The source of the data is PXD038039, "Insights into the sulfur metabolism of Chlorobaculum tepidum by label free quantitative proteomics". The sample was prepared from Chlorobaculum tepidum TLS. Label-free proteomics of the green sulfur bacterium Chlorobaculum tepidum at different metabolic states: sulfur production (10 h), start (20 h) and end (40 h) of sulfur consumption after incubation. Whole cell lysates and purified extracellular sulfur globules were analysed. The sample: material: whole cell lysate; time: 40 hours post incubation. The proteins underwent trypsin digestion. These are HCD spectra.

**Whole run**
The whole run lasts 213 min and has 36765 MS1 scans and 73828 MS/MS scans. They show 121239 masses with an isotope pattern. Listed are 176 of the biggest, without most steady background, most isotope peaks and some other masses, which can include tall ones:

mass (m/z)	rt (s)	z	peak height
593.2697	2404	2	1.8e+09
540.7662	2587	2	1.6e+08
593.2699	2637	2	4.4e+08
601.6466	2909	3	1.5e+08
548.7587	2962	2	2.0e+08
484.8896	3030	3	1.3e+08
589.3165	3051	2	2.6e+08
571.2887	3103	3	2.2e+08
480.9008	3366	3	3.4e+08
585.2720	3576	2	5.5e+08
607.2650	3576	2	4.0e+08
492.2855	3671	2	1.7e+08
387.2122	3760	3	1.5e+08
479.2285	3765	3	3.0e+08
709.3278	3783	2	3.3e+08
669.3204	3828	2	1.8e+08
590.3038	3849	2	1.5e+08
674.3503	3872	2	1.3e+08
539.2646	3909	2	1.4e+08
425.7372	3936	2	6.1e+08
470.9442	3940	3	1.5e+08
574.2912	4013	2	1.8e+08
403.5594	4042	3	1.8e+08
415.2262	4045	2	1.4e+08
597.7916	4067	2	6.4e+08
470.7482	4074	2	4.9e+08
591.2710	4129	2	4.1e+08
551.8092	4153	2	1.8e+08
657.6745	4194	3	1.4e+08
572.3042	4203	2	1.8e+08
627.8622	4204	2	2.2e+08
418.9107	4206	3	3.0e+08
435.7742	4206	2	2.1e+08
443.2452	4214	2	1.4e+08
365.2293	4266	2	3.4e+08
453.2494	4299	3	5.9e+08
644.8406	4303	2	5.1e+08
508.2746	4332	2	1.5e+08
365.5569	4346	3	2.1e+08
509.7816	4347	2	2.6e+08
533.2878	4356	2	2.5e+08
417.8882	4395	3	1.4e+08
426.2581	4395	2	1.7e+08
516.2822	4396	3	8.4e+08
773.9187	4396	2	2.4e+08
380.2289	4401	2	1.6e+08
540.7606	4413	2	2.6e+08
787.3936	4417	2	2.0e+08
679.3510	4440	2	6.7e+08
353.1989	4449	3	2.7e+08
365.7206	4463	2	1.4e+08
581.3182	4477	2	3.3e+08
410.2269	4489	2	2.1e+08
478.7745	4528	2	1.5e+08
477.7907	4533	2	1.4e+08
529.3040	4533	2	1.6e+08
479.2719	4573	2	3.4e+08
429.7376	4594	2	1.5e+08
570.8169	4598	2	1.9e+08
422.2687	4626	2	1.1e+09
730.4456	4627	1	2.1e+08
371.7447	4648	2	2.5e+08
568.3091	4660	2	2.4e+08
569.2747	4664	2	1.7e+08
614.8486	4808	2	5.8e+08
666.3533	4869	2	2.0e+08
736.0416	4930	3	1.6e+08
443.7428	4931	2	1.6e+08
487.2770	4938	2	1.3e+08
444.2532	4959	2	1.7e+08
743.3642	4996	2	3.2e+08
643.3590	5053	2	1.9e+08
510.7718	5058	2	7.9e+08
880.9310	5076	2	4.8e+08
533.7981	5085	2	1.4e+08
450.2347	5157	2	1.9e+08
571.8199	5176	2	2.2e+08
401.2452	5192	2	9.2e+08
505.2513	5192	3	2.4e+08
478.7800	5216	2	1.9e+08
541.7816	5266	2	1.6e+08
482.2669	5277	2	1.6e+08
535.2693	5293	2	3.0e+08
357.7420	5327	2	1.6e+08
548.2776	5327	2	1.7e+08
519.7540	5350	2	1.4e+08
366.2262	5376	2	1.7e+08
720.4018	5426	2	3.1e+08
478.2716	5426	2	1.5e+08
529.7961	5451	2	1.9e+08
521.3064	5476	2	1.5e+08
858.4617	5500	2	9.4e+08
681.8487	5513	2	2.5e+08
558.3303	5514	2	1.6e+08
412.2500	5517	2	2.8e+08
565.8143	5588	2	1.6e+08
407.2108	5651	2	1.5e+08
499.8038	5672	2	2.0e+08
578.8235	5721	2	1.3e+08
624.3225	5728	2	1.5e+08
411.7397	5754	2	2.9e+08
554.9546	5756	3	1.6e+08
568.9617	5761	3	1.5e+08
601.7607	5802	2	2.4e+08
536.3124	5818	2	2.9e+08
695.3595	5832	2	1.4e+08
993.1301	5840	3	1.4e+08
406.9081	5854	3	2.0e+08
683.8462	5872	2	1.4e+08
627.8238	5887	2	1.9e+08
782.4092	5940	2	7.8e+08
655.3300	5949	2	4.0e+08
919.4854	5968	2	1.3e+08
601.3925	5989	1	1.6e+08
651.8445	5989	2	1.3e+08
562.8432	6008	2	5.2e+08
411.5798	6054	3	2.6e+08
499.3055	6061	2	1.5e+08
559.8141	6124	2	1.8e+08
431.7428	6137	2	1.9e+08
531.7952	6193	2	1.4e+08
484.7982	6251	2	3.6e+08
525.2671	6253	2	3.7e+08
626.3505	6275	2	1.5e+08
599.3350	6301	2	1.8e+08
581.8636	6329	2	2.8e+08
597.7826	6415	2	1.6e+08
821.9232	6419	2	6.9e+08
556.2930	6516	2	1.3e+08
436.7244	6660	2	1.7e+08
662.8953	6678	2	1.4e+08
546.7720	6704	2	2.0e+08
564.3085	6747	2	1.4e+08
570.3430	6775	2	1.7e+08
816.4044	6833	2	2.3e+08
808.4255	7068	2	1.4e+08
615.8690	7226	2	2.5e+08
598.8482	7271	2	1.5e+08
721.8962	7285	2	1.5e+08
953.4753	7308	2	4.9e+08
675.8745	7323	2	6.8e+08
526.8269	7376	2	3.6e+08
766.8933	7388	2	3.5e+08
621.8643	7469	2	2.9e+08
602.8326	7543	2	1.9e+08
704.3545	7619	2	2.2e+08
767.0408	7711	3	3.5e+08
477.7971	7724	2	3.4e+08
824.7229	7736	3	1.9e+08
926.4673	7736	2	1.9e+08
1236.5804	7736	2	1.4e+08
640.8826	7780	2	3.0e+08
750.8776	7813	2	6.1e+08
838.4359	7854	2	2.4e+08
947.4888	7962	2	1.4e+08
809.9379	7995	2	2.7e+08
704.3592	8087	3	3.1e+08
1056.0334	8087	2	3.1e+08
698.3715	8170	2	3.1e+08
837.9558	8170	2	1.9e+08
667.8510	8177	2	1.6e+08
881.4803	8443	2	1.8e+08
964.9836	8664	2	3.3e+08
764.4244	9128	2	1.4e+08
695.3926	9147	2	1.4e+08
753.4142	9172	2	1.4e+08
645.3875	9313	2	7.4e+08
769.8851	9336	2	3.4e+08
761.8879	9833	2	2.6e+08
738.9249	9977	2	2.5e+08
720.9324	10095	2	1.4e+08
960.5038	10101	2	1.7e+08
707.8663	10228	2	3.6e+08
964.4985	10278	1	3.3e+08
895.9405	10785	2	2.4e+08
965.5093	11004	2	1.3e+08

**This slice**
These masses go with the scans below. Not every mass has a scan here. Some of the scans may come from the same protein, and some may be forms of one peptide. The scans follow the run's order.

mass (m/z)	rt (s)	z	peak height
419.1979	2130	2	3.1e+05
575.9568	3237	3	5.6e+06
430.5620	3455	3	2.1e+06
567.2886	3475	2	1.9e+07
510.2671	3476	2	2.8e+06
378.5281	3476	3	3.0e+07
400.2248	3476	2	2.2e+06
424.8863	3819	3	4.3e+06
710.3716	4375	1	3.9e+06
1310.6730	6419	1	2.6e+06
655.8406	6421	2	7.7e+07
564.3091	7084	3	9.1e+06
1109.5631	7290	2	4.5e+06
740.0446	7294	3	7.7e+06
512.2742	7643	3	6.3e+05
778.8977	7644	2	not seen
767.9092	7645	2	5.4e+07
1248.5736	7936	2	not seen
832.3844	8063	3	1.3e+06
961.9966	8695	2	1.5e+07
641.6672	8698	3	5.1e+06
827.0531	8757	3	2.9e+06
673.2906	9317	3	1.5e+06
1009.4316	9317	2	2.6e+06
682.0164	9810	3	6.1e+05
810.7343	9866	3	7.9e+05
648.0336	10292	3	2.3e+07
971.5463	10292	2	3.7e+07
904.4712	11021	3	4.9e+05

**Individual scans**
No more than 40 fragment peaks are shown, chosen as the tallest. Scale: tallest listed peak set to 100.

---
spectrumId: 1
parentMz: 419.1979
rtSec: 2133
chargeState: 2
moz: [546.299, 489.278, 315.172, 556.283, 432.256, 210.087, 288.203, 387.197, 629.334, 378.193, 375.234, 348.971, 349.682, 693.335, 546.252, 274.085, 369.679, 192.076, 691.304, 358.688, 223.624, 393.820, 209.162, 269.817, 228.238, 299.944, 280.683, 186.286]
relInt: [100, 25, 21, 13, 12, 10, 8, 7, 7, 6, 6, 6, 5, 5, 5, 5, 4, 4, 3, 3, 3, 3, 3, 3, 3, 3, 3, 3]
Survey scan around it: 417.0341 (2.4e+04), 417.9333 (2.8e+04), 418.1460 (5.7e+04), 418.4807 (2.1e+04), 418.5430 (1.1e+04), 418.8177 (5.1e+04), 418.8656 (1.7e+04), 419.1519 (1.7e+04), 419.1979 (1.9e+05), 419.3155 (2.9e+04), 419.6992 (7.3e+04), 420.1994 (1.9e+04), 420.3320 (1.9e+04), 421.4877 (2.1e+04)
Marked peaks: no ion series assigned
Candidate: no peptide assigned

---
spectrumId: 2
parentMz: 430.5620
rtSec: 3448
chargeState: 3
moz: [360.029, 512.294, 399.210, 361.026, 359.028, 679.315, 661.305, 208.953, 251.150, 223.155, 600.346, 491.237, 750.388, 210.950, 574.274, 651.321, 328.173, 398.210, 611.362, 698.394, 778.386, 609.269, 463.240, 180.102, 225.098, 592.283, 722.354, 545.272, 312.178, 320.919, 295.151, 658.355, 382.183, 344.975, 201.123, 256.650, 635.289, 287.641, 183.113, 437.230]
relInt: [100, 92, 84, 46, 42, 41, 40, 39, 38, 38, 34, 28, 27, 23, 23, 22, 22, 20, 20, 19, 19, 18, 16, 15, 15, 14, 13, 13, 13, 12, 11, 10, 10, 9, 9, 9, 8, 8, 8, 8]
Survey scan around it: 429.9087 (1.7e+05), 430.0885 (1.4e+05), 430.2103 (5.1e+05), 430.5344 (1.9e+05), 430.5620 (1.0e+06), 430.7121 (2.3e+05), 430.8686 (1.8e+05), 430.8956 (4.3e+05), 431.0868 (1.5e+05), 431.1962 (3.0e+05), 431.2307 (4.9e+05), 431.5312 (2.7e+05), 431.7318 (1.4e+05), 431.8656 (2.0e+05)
Marked peaks: 512.294 y4; 399.210 y3; 679.315 b6; 661.305 b6-H2O; 491.237 b4; 750.388 a7; 574.274 b5-H2O; 651.321 a6; 328.173 b3; 611.362 y5; 698.394 y6; 778.386 b7; 463.240 a4; 225.098 int(SH); 592.283 b5; 312.178 y2; 295.151 y2-NH3; 382.183 y3-NH3; 201.123 int(IS); 256.650 y4++; 287.641 b5-H2O++; 183.113 int(IS-H2O); 437.230 b8-H2O++
Candidate: RNGYTSVISHR
Posterior probability: 99%
Close rivals: -

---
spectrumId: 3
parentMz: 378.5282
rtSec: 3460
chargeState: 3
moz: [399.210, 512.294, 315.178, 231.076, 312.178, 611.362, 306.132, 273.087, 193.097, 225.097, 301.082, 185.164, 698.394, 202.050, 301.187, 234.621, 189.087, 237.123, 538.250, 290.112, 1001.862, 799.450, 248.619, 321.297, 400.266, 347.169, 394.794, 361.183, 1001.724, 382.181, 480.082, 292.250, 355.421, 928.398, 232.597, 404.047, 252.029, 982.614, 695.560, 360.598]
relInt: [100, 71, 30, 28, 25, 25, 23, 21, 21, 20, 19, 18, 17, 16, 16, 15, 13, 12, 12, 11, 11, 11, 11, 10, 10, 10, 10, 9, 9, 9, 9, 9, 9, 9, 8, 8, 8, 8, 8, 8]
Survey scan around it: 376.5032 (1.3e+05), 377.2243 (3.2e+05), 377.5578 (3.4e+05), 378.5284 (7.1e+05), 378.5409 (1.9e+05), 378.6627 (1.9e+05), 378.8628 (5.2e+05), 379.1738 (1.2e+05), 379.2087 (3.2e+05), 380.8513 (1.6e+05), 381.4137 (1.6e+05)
Relative to scan 2, the neutral mass is about 156.10 Da lighter. Recurring here: scan 2's y2, y3, y4, y5 and y6.
Marked peaks: 399.210 y3; 512.294 y4; 312.178 y2; 611.362 y5; 698.394 y6; 382.181 y3-NH3
Candidate: NGYTSVISHR
Posterior probability: 99%
Close rivals: -

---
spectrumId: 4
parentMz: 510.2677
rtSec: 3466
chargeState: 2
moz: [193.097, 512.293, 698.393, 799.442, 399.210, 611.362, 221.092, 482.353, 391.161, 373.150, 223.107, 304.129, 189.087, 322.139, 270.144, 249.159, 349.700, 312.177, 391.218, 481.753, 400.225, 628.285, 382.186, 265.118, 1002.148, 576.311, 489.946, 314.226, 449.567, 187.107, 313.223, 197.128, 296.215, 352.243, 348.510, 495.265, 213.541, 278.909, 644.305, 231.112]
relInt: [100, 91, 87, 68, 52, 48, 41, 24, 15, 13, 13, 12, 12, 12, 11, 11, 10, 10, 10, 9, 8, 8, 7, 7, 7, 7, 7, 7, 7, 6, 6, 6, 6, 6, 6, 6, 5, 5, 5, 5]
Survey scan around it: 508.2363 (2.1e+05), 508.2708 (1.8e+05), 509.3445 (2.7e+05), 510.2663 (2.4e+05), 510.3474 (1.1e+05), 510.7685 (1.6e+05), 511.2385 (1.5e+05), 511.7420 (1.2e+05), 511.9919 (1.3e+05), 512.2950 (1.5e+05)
Against scan 3, this peptide measures about 114.04 Da lighter. The two peak together, so the shorter may have broken off the longer in the ion source. Shared peaks include scan 3's y2, y3, y4, y5 and y6.
Marked peaks: 193.097 a2; 512.293 y4; 698.393 y6; 799.442 y7; 399.210 y3; 611.362 y5; 221.092 b2; 391.161 b4-H2O; 304.129 b3-H2O; 189.087 int(TS); 322.139 b3; 349.700 y6++; 312.177 y2; 391.218 y7-H2O++; 481.753 y8++; 400.225 y7++; 382.186 y3-NH3; 265.118 int(YT); 187.107 int(SV); 495.265 y4-NH3
Candidate: GYTSVISHR
Posterior probability: 99%
Close rivals: -

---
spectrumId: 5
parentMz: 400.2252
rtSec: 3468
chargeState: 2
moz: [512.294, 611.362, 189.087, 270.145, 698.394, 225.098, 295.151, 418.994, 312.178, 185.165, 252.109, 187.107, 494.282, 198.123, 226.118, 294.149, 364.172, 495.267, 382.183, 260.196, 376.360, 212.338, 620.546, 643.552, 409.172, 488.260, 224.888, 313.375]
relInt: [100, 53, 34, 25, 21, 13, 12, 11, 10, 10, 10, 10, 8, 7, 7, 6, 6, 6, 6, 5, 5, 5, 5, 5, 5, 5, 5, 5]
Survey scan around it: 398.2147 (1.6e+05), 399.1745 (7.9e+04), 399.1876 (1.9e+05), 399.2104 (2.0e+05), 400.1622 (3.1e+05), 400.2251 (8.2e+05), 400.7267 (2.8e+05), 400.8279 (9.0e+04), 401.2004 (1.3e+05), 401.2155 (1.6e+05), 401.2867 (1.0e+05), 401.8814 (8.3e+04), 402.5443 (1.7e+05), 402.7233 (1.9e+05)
Compared with scan 4, the neutral mass is about 220.09 Da lighter. The two peak together, so the shorter may have broken off the longer in the ion source. Shared peaks include that scan's y2, y4, y5 and y6.
Marked peaks: 512.294 y4; 611.362 y5; 189.087 b2; 270.145 b3-H2O; 698.394 y6; 225.098 int(SH); 295.151 y2-NH3; 312.178 y2; 187.107 int(SV); 494.282 y4-H2O; 495.267 y4-NH3; 382.183 y3-NH3
Candidate: TSVISHR
Posterior probability: 98%
Close rivals: -

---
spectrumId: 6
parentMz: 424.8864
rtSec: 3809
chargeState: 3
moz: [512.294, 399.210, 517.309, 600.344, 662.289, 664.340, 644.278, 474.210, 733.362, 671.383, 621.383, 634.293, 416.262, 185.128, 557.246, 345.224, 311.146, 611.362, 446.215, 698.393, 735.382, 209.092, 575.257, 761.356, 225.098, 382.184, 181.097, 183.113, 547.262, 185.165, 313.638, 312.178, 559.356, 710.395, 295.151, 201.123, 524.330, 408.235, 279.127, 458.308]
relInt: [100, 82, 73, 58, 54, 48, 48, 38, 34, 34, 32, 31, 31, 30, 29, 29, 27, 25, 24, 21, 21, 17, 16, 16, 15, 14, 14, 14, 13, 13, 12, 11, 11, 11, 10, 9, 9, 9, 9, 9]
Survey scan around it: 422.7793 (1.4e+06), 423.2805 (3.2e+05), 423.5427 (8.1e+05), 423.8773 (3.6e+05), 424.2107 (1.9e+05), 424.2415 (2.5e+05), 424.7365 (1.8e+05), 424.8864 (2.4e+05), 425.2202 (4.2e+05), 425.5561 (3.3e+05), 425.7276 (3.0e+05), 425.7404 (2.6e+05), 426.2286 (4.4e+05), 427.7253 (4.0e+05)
Against scan 2, the neutral mass is about 17.03 Da lighter. The peaks in common include that scan's y2, y3, y4, y5 and y6. Moved by the same mass: scan 2's b3 to 311.146, b4 to 474.210, b5 to 575.257, b6 to 662.289, b7 to 761.356.
Marked peaks: 512.294 y4; 399.210 y3; 662.289 b6; 644.278 b6-H2O; 474.210 b4; 733.362 a7; 634.293 a6; 557.246 b5-H2O; 311.146 b3; 611.362 y5; 446.215 a4; 698.393 y6; 575.257 b5; 761.356 b7; 225.098 int(SH); 382.184 y3-NH3; 183.113 int(IS-H2O); 547.262 a5; 312.178 y2; 295.151 y2-NH3; 201.123 int(IS); 279.127 b5-H2O++
Candidate: RN[Ammonia-loss]GYTSVISHR
Posterior probability: 70%
Close rivals: -

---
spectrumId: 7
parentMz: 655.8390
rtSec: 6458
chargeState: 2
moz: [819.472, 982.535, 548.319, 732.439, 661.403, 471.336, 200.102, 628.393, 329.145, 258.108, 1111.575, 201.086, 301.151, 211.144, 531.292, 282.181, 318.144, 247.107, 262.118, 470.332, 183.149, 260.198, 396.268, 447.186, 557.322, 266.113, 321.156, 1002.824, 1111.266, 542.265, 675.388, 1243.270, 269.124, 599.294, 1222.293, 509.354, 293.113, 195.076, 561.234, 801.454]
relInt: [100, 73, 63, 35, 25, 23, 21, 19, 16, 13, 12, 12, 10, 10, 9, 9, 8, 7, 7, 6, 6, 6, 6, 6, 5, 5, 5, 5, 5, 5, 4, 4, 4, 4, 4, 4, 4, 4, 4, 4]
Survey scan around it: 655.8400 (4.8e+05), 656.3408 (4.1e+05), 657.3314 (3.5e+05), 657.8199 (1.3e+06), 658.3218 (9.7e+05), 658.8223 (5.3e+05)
Marked peaks: 819.472 y7; 982.535 y8; 548.319 y4; 732.439 y6; 661.403 y5; 200.102 b3; 329.145 b4; 258.108 int(GAE); 1111.575 y9; 201.086 int(AE); 301.151 a4; 211.144 int(LP); 531.292 y4-NH3; 282.181 int(ALP); 183.149 int(LP-CO); 321.156 y2-NH3; 293.113 int(EY); 561.234 b6-H2O; 801.454 y7-H2O
Candidate: AGAEYSALPLYR
Posterior probability: 99%
Close rivals: -

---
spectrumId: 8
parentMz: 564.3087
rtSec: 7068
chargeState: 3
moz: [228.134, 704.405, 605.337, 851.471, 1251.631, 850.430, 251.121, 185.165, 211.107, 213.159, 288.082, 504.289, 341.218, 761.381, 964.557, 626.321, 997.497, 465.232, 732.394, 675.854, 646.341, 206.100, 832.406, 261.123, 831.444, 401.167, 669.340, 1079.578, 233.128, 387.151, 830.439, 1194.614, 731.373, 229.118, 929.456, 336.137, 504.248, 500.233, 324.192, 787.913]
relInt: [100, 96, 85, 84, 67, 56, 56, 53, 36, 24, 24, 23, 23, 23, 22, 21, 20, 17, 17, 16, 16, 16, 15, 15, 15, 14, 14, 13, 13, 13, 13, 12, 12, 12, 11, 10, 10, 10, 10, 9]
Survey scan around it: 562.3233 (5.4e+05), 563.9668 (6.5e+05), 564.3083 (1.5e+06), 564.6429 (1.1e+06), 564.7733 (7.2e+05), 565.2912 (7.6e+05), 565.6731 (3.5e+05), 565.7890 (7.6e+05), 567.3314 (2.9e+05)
Marked peaks: 228.134 b2; 704.405 y6; 605.337 y5; 851.471 y7; 1251.631 y11; 185.165 int(LV-CO); 211.107 b2-NH3; 213.159 int(LV); 288.082 int(GDD); 504.289 y4; 341.218 b3; 964.557 y8; 626.321 y11++; 732.394 y13++; 675.854 y12++; 401.167 int(GDDL); 1079.578 y9; 387.151 int(VGDD); 1194.614 y10; 229.118 int(DL); 324.192 b3-NH3; 787.913 y14-NH3++
Candidate: VQLVGDDLFVTNSKR
Posterior probability: 99%
Close rivals: -
Further peaks fit a co-eluting peptide: MFGFAVEAEK, charge 2, m/z 564.77; its peaks: 336.137 b3; 646.341 y6; 850.430 y8; 997.497 y9

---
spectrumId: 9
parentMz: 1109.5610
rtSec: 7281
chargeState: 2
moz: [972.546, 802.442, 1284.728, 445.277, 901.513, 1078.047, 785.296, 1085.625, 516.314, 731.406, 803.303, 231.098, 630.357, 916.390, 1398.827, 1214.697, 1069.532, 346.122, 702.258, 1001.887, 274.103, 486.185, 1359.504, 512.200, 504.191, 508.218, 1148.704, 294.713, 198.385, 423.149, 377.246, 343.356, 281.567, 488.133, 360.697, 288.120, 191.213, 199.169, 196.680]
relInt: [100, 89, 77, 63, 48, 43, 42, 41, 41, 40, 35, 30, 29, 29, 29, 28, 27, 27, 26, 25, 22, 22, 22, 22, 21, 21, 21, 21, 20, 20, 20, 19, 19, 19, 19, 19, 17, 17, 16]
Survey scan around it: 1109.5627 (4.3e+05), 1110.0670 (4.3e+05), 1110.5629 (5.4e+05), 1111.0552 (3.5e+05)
Marked peaks: 972.546 y10; 802.442 y8; 1284.728 y13; 445.277 y4; 901.513 y9; 1085.625 y11; 516.314 y5; 731.406 y7; 803.303 b8-H2O; 231.098 int(ET); 630.357 y6; 916.390 b9-H2O; 346.122 int(TED); 702.258 b7-H2O; 274.103 b3; 486.185 b5-H2O; 504.191 b5; 288.120 int(GET)
Candidate: SGETEDTTIAQIAVATNAGQIK
Posterior probability: 99%
Close rivals: -

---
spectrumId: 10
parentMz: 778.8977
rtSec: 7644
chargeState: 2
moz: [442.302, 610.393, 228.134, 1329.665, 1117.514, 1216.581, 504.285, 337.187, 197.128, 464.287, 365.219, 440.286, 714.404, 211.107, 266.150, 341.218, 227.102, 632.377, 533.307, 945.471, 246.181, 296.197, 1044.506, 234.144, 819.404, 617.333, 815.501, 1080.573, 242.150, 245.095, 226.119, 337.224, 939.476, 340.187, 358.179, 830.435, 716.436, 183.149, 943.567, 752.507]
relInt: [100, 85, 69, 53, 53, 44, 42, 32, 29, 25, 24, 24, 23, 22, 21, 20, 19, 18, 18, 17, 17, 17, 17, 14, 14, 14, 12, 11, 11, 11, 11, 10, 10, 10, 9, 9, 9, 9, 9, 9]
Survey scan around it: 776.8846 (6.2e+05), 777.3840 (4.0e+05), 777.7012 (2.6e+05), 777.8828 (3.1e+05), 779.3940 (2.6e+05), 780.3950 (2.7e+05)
Marked peaks: 228.134 b2; 1329.665 y12; 1117.514 y10; 1216.581 y11; 440.286 b4; 211.107 b2-NH3; 341.218 b3; 945.471 y8; 234.144 y2
Candidate: VQLVGDDLFVTNSK with a sodium ion in place of a proton (+21.982 Da); the site is not settled
Posterior probability: 40%
Close rivals: -

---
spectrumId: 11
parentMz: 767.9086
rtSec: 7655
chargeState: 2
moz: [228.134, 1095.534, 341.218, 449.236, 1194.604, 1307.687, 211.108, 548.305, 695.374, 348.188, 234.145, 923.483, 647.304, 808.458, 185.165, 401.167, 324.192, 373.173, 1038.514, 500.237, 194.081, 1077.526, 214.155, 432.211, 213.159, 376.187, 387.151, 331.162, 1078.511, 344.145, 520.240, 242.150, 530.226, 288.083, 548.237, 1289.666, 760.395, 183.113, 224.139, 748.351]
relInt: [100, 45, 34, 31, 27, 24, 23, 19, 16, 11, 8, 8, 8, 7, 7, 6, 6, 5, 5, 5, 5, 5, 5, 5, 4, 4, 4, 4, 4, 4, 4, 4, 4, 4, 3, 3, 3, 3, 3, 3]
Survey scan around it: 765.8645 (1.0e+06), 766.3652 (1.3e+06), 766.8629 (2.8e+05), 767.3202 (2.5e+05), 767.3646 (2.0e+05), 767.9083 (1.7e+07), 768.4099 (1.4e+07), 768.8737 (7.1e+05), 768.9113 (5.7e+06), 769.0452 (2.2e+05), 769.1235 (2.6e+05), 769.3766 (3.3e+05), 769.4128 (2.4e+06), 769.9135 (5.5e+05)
Against scan 8, the neutral mass is about 156.10 Da lighter. The peaks in common include that scan's b2 and b3. Moved by the same mass: scan 8's y4 to 348.188 (y3 here), y5 to 449.236 (y4 here), y6 to 548.305 (y5 here), y7 to 695.374 (y6 here), y8 to 808.458 (y7 here).
Marked peaks: 228.134 b2; 1095.534 y10; 341.218 b3; 449.236 y4; 1194.604 y11; 1307.687 y12; 211.108 b2-NH3; 548.305 y5; 695.374 y6; 348.188 y3; 234.145 y2; 923.483 y8; 808.458 y7; 185.165 int(LV-CO); 401.167 int(GDDL); 324.192 b3-NH3; 1038.514 y9; 1077.526 y10-H2O; 214.155 int(QL-CO); 432.211 y4-NH3; 213.159 int(LV); 376.187 int(DLF); 387.151 int(VGDD); 331.162 y3-NH3; 1078.511 y10-NH3; 344.145 int(DDL); 242.150 int(QL); 288.083 int(GDD); 1289.666 y12-H2O
Candidate: VQLVGDDLFVTNSK
Posterior probability: 99%
Close rivals: -

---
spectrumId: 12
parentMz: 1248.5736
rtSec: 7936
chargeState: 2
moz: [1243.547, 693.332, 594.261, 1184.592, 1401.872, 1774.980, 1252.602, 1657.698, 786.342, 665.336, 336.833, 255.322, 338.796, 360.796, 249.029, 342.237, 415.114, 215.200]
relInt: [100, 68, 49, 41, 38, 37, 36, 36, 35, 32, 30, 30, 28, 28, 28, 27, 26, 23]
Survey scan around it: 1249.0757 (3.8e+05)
Marked peaks: 1243.547 y11; 693.332 b8; 594.261 b7; 1252.602 b13; 665.336 a8
Candidate: GGLGDGHVM[Oxidation]IALDPASSEFYDAEK picked at isotope +1
Posterior probability: 60%
Close rivals: -

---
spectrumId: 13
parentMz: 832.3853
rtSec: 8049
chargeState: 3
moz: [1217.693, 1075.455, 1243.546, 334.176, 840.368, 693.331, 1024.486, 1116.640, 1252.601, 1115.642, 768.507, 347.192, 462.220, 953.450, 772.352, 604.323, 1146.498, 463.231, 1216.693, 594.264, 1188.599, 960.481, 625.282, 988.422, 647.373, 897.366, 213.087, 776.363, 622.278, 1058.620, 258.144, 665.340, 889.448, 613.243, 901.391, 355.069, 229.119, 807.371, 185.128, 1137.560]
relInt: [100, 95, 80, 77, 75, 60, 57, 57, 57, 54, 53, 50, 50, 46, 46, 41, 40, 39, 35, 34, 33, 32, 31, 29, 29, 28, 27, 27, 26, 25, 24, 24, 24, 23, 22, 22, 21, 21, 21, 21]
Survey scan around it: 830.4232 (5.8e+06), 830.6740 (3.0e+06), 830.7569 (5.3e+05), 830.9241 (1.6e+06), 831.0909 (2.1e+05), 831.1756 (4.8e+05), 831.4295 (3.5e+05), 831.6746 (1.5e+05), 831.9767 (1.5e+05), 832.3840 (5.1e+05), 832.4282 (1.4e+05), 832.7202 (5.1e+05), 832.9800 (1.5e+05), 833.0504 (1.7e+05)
Marked peaks: 1075.455 y9; 1243.546 y11; 840.368 b9; 693.331 b8; 1024.486 b11; 1252.601 b13; 347.192 y3; 462.220 y4; 953.450 b10; 772.352 y6; 1146.498 y10; 594.264 b7; 1188.599 b13-CH4SO; 625.282 y5; 988.422 y8; 213.087 int(DP); 776.363 b9-CH4SO; 622.278 y11++; 258.144 y2-H2O; 665.340 a8; 889.448 b10-CH4SO; 901.391 y7; 229.119 int(LD); 185.128 int(IA)
Candidate: GGLGDGHVM[Oxidation]IALDPASSEFYDAEK
Posterior probability: 99%
Close rivals: -

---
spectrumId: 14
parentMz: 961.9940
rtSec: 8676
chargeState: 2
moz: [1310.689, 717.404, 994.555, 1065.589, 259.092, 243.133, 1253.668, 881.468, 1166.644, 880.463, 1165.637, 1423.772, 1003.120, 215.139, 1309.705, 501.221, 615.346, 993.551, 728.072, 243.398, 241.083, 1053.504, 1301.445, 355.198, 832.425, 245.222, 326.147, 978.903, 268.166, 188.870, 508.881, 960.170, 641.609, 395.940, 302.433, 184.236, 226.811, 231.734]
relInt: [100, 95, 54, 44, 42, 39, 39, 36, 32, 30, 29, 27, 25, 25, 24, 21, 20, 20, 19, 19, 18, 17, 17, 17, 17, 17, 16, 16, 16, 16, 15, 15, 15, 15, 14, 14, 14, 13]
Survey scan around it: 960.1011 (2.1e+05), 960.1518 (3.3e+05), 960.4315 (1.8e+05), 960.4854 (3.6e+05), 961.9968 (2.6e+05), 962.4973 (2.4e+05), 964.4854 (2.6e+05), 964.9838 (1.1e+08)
Marked peaks: 717.404 y7; 243.133 b2; 1166.644 y11 isotope; 880.463 y8; 1165.637 y11; 215.139 a2; 1309.705 y13; 501.221 b4; 993.551 y9; 832.425 y16-NH3++; 268.166 int(PGI)
Candidate: IEEELGSTALYPGIGAFR
Posterior probability: 90%
Close rivals: -

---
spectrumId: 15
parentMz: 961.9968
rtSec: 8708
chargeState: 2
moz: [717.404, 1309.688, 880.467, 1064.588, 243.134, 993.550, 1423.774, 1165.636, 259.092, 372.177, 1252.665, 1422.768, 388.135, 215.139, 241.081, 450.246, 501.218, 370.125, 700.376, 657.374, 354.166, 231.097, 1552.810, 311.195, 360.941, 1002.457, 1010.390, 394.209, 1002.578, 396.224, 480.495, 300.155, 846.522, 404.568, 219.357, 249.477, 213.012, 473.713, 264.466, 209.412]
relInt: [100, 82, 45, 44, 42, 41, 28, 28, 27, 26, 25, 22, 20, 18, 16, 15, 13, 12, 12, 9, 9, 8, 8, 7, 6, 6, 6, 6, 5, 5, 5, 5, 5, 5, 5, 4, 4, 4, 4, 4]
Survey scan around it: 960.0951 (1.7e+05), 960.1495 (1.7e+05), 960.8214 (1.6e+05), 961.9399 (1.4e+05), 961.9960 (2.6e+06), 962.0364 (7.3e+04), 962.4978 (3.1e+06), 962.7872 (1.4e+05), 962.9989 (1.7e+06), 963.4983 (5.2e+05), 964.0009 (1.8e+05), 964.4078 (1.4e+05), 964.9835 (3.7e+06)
Same precursor as scan 14. Recurring here: scan 14's b2, b4, y7, y8, y9, y11 and y13.
Marked peaks: 717.404 y7; 1309.688 y13; 880.467 y8; 1064.588 y10; 243.134 b2; 993.550 y9; 1423.774 y14 isotope; 1165.636 y11; 259.092 int(EE); 372.177 b3; 1252.665 y12; 1422.768 y14; 388.135 int(EEE); 215.139 a2; 241.081 int(EE-H2O); 450.246 y4; 501.218 b4; 370.125 int(EEE-H2O); 700.376 y7-NH3; 354.166 b3-H2O; 231.097 int(EE-CO); 396.224 int(PGIGA); 300.155 int(ELG)
Candidate: IEEELGSTALYPGIGAFR
Posterior probability: 99%
Close rivals: -

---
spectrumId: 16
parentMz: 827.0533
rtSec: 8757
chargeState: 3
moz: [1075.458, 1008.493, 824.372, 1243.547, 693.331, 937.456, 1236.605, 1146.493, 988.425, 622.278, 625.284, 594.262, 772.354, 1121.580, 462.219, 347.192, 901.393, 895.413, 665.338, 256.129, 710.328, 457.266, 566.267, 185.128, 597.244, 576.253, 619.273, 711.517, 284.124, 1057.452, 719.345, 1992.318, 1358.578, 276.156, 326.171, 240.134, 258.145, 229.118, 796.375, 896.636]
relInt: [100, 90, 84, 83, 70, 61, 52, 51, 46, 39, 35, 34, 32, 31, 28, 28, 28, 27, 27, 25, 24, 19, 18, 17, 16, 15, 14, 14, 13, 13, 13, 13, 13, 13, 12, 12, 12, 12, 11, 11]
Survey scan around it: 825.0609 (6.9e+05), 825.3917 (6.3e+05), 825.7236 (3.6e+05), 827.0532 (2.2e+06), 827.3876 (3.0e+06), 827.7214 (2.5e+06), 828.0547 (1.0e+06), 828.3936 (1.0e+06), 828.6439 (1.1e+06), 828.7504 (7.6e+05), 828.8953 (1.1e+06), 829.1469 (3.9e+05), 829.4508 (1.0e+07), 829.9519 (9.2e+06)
Compared with scan 13, the neutral mass is about 16.00 Da lighter. The peaks in common include scan 13's y5, y6, y7, y8, y9, y10, y11 and y11++. Moved by the same mass: scan 13's b9 to 824.372, b10 to 937.456, b11 to 1008.493, b13 to 1236.605.
Marked peaks: 1075.458 y9; 1008.493 b11; 824.372 b9; 1243.547 y11; 693.331 b8; 937.456 b10; 1236.605 b13; 1146.493 y10; 988.425 y8; 622.278 y11++; 625.284 y5; 594.262 b7; 772.354 y6; 1121.580 b12; 462.219 y4; 347.192 y3; 901.393 y7; 665.338 a8; 256.129 int(PAS); 566.267 a7; 185.128 int(IA); 576.253 b7-H2O; 619.273 int(PASSEF); 284.124 int(DPA); 1057.452 y9-H2O; 1358.578 y12; 276.156 y2; 326.171 int(LDP); 258.145 y2-H2O; 229.118 int(LD); 796.375 a9
Candidate: GGLGDGHVMIALDPASSEFYDAEK
Posterior probability: 99%
Close rivals: -

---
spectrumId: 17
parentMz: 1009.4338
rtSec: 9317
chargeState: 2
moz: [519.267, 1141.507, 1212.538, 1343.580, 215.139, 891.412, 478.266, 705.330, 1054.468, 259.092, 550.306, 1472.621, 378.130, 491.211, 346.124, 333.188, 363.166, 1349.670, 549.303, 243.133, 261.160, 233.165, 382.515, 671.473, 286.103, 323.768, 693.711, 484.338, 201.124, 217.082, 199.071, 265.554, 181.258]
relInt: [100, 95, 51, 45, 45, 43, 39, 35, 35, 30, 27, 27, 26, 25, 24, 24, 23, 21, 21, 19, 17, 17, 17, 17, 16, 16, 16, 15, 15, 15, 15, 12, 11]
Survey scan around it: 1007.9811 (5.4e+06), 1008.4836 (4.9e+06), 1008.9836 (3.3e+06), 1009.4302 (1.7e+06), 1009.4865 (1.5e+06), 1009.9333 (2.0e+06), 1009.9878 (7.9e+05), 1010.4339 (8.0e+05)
Marked peaks: 519.267 y4; 1141.507 y9; 1212.538 y10; 1343.580 y11; 215.139 a2; 891.412 y7; 705.330 y6; 1054.468 y8; 259.092 int(EE); 1472.621 y12; 346.124 int(SEE); 333.188 y3; 243.133 b2; 201.124 int(LS); 217.082 int(SE); 199.071 int(SE-H2O)
Candidate: ELSSEEMASYWADWASR
Posterior probability: 99%
Close rivals: -

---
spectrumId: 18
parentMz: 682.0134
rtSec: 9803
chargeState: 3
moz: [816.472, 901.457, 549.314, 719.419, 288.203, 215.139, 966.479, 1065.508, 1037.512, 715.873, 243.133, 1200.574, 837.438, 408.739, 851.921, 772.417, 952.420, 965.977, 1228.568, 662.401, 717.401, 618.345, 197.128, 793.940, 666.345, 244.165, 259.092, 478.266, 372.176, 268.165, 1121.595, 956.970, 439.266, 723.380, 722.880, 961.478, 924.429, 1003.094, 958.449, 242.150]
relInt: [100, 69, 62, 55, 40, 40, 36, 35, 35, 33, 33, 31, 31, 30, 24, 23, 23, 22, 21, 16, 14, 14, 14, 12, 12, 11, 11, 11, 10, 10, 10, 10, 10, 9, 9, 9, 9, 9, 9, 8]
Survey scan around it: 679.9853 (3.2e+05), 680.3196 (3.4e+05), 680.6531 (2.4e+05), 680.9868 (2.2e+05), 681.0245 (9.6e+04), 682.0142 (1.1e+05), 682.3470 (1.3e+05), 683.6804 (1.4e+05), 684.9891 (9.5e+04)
Marked peaks: no ion series assigned
Candidate: not identified

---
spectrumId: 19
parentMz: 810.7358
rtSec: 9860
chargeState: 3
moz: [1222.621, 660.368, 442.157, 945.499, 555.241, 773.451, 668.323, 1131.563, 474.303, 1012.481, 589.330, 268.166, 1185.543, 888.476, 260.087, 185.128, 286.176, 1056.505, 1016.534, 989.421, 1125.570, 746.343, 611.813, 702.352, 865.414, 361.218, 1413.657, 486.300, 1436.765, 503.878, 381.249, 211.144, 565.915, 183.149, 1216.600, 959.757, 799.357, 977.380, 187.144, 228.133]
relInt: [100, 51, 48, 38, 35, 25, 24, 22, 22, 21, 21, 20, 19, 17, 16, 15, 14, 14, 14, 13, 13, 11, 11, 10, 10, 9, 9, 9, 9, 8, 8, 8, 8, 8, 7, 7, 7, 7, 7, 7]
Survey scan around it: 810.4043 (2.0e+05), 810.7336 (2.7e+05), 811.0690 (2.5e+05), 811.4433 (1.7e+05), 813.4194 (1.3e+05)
Marked peaks: no ion series assigned
Candidate: unidentified
Several fragments fit a peptide of similar m/z: AITLPIFYNVAEGGR, charge 2, m/z 810.94; its peaks: 185.128 b2; 286.176 b3; 702.352 y7; 865.414 y8; 1012.481 y9; 1125.570 y10; 1222.621 y11

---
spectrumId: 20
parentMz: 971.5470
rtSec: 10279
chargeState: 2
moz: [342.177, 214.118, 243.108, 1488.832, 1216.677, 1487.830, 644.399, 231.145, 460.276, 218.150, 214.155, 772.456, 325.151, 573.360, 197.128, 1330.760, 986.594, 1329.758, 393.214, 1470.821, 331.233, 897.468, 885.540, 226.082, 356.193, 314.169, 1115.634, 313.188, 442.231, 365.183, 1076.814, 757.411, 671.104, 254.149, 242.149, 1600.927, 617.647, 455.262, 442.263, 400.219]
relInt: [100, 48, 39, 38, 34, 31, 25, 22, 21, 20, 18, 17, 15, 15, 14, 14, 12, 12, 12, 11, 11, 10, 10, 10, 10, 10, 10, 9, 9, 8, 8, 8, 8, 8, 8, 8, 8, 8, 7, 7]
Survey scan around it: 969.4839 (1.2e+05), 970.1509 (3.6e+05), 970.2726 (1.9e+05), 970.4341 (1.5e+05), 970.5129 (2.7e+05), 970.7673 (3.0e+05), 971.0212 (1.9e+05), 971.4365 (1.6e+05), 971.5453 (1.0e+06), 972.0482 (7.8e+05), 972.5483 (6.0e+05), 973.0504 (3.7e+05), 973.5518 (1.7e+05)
Marked peaks: 342.177 b3; 214.118 b2; 243.108 int(NQ); 1488.832 y14 isotope; 1216.677 y11; 1487.830 y14; 644.399 y6; 460.276 y4; 218.150 y2; 214.155 int(QI-CO); 772.456 y7; 325.151 b3-NH3; 573.360 y5; 1330.760 y12 isotope; 986.594 y9; 1329.758 y12; 331.233 y3; 885.540 y8; 356.193 int(NQI); 314.169 int(AIE); 1115.634 y10; 313.188 int(LQA); 442.231 int(QAIE); 242.149 int(QI); 1600.927 y15; 455.262 b4; 442.263 y4-H2O; 400.219 int(QIGT)
Candidate: VNQIGTLTETLQAIELAK
Posterior probability: 99%
Close rivals: -

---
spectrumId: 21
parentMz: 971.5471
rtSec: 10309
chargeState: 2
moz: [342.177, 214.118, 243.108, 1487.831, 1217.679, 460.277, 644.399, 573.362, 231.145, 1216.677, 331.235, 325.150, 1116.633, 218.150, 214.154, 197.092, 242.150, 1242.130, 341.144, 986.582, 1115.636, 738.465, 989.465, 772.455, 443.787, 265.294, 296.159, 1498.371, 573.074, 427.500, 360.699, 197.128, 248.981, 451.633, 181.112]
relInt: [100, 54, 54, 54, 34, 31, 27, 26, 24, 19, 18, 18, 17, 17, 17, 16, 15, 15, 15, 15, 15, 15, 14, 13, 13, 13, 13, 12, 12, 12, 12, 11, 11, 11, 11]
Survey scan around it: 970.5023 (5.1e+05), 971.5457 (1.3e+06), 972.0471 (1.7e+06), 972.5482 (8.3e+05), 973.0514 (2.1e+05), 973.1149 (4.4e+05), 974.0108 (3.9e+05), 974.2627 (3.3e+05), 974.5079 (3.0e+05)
The same precursor as scan 20. Shared peaks include scan 20's y4, y5, y6, y7, y9, y10, y11 and y14.
Marked peaks: 342.177 b3; 214.118 b2; 243.108 int(NQ); 1487.831 y14; 460.277 y4; 644.399 y6; 573.362 y5; 1216.677 y11; 331.235 y3; 325.150 b3-NH3; 1116.633 y10 isotope; 218.150 y2; 214.154 int(QI-CO); 197.092 b2-NH3; 242.150 int(QI); 986.582 y9; 1115.636 y10; 772.455 y7
Candidate: VNQIGTLTETLQAIELAK
Posterior probability: 99%
Close rivals: -

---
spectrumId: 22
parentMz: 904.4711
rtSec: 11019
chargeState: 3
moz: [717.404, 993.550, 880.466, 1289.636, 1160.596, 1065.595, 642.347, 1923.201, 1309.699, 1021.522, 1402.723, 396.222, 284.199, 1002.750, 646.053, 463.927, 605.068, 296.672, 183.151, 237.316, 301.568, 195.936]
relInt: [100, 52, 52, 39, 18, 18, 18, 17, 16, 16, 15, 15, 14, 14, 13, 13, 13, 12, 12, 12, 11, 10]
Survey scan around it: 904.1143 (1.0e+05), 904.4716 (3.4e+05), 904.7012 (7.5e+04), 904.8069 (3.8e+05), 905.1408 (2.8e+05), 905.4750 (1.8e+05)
Compared with scan 15, this peptide measures about 788.41 Da heavier. Shared peaks include that scan's y7, y8, y9 and y13. Moved by the same mass: that scan's b3 to 1160.596 (b9 here), b4 to 1289.636 (b10 here).
Marked peaks: 717.404 y7; 993.550 y9; 880.466 y8; 1289.636 b10; 1160.596 b9; 1309.699 y13; 1402.723 b11; 396.222 int(PGIGA)
Candidate: YNELLRIEEELGSTALYPGIGAFR
Posterior probability: 90%
Close rivals: -

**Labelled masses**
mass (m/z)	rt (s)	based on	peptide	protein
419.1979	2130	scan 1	not assigned	-
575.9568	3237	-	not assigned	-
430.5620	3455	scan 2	RNGYTSVISHR	eno2
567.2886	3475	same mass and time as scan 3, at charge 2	NGYTSVISHR	eno2
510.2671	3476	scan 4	GYTSVISHR	eno2
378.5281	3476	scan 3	NGYTSVISHR	eno2
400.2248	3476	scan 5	TSVISHR	eno2
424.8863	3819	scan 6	RN[Ammonia-loss]GYTSVISHR (uncertain)	eno2, if the peptide is right
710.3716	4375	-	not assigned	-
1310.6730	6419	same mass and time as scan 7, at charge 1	AGAEYSALPLYR	eno2
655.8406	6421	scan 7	AGAEYSALPLYR	eno2
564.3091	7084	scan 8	VQLVGDDLFVTNSKR	eno2
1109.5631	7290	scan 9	SGETEDTTIAQIAVATNAGQIK	eno2
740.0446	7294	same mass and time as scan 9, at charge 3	SGETEDTTIAQIAVATNAGQIK	eno2
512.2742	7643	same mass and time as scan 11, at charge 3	VQLVGDDLFVTNSK	eno2
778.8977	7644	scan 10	VQLVGDDLFVTNSK + a sodium ion in place of a proton (+21.982 Da) (site open) (only a guess)	eno2, if the peptide is right
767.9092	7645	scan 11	VQLVGDDLFVTNSK	eno2
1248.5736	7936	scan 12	GGLGDGHVM[Oxidation]IALDPASSEFYDAEK picked at isotope +1 (uncertain)	eno2, if the peptide is right
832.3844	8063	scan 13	GGLGDGHVM[Oxidation]IALDPASSEFYDAEK	eno2
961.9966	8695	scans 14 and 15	IEEELGSTALYPGIGAFR	eno2
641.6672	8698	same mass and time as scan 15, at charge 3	IEEELGSTALYPGIGAFR	eno2
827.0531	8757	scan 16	GGLGDGHVMIALDPASSEFYDAEK	eno2
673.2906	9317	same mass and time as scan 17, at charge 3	ELSSEEMASYWADWASR	eno2
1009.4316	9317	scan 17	ELSSEEMASYWADWASR	eno2
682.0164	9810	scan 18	not assigned	-
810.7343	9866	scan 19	not assigned	-
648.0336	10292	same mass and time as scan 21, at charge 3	VNQIGTLTETLQAIELAK	eno2
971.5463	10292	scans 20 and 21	VNQIGTLTETLQAIELAK	eno2
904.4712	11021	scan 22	YNELLRIEEELGSTALYPGIGAFR	eno2

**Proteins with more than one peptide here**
- Scans 2, 3, 4, 5, 7, 8, 9, 11, 13, 14, 15, 16, 17, 20, 21 and 22: 13 peptides of Enolase 2 (eno2, Q8KG25). These scans cover residues 120-131, 239-262, 274-290, 319-333, 350-400 and 413-436 of its 437 residues. Scans 6, 10 and 12 may belong here too.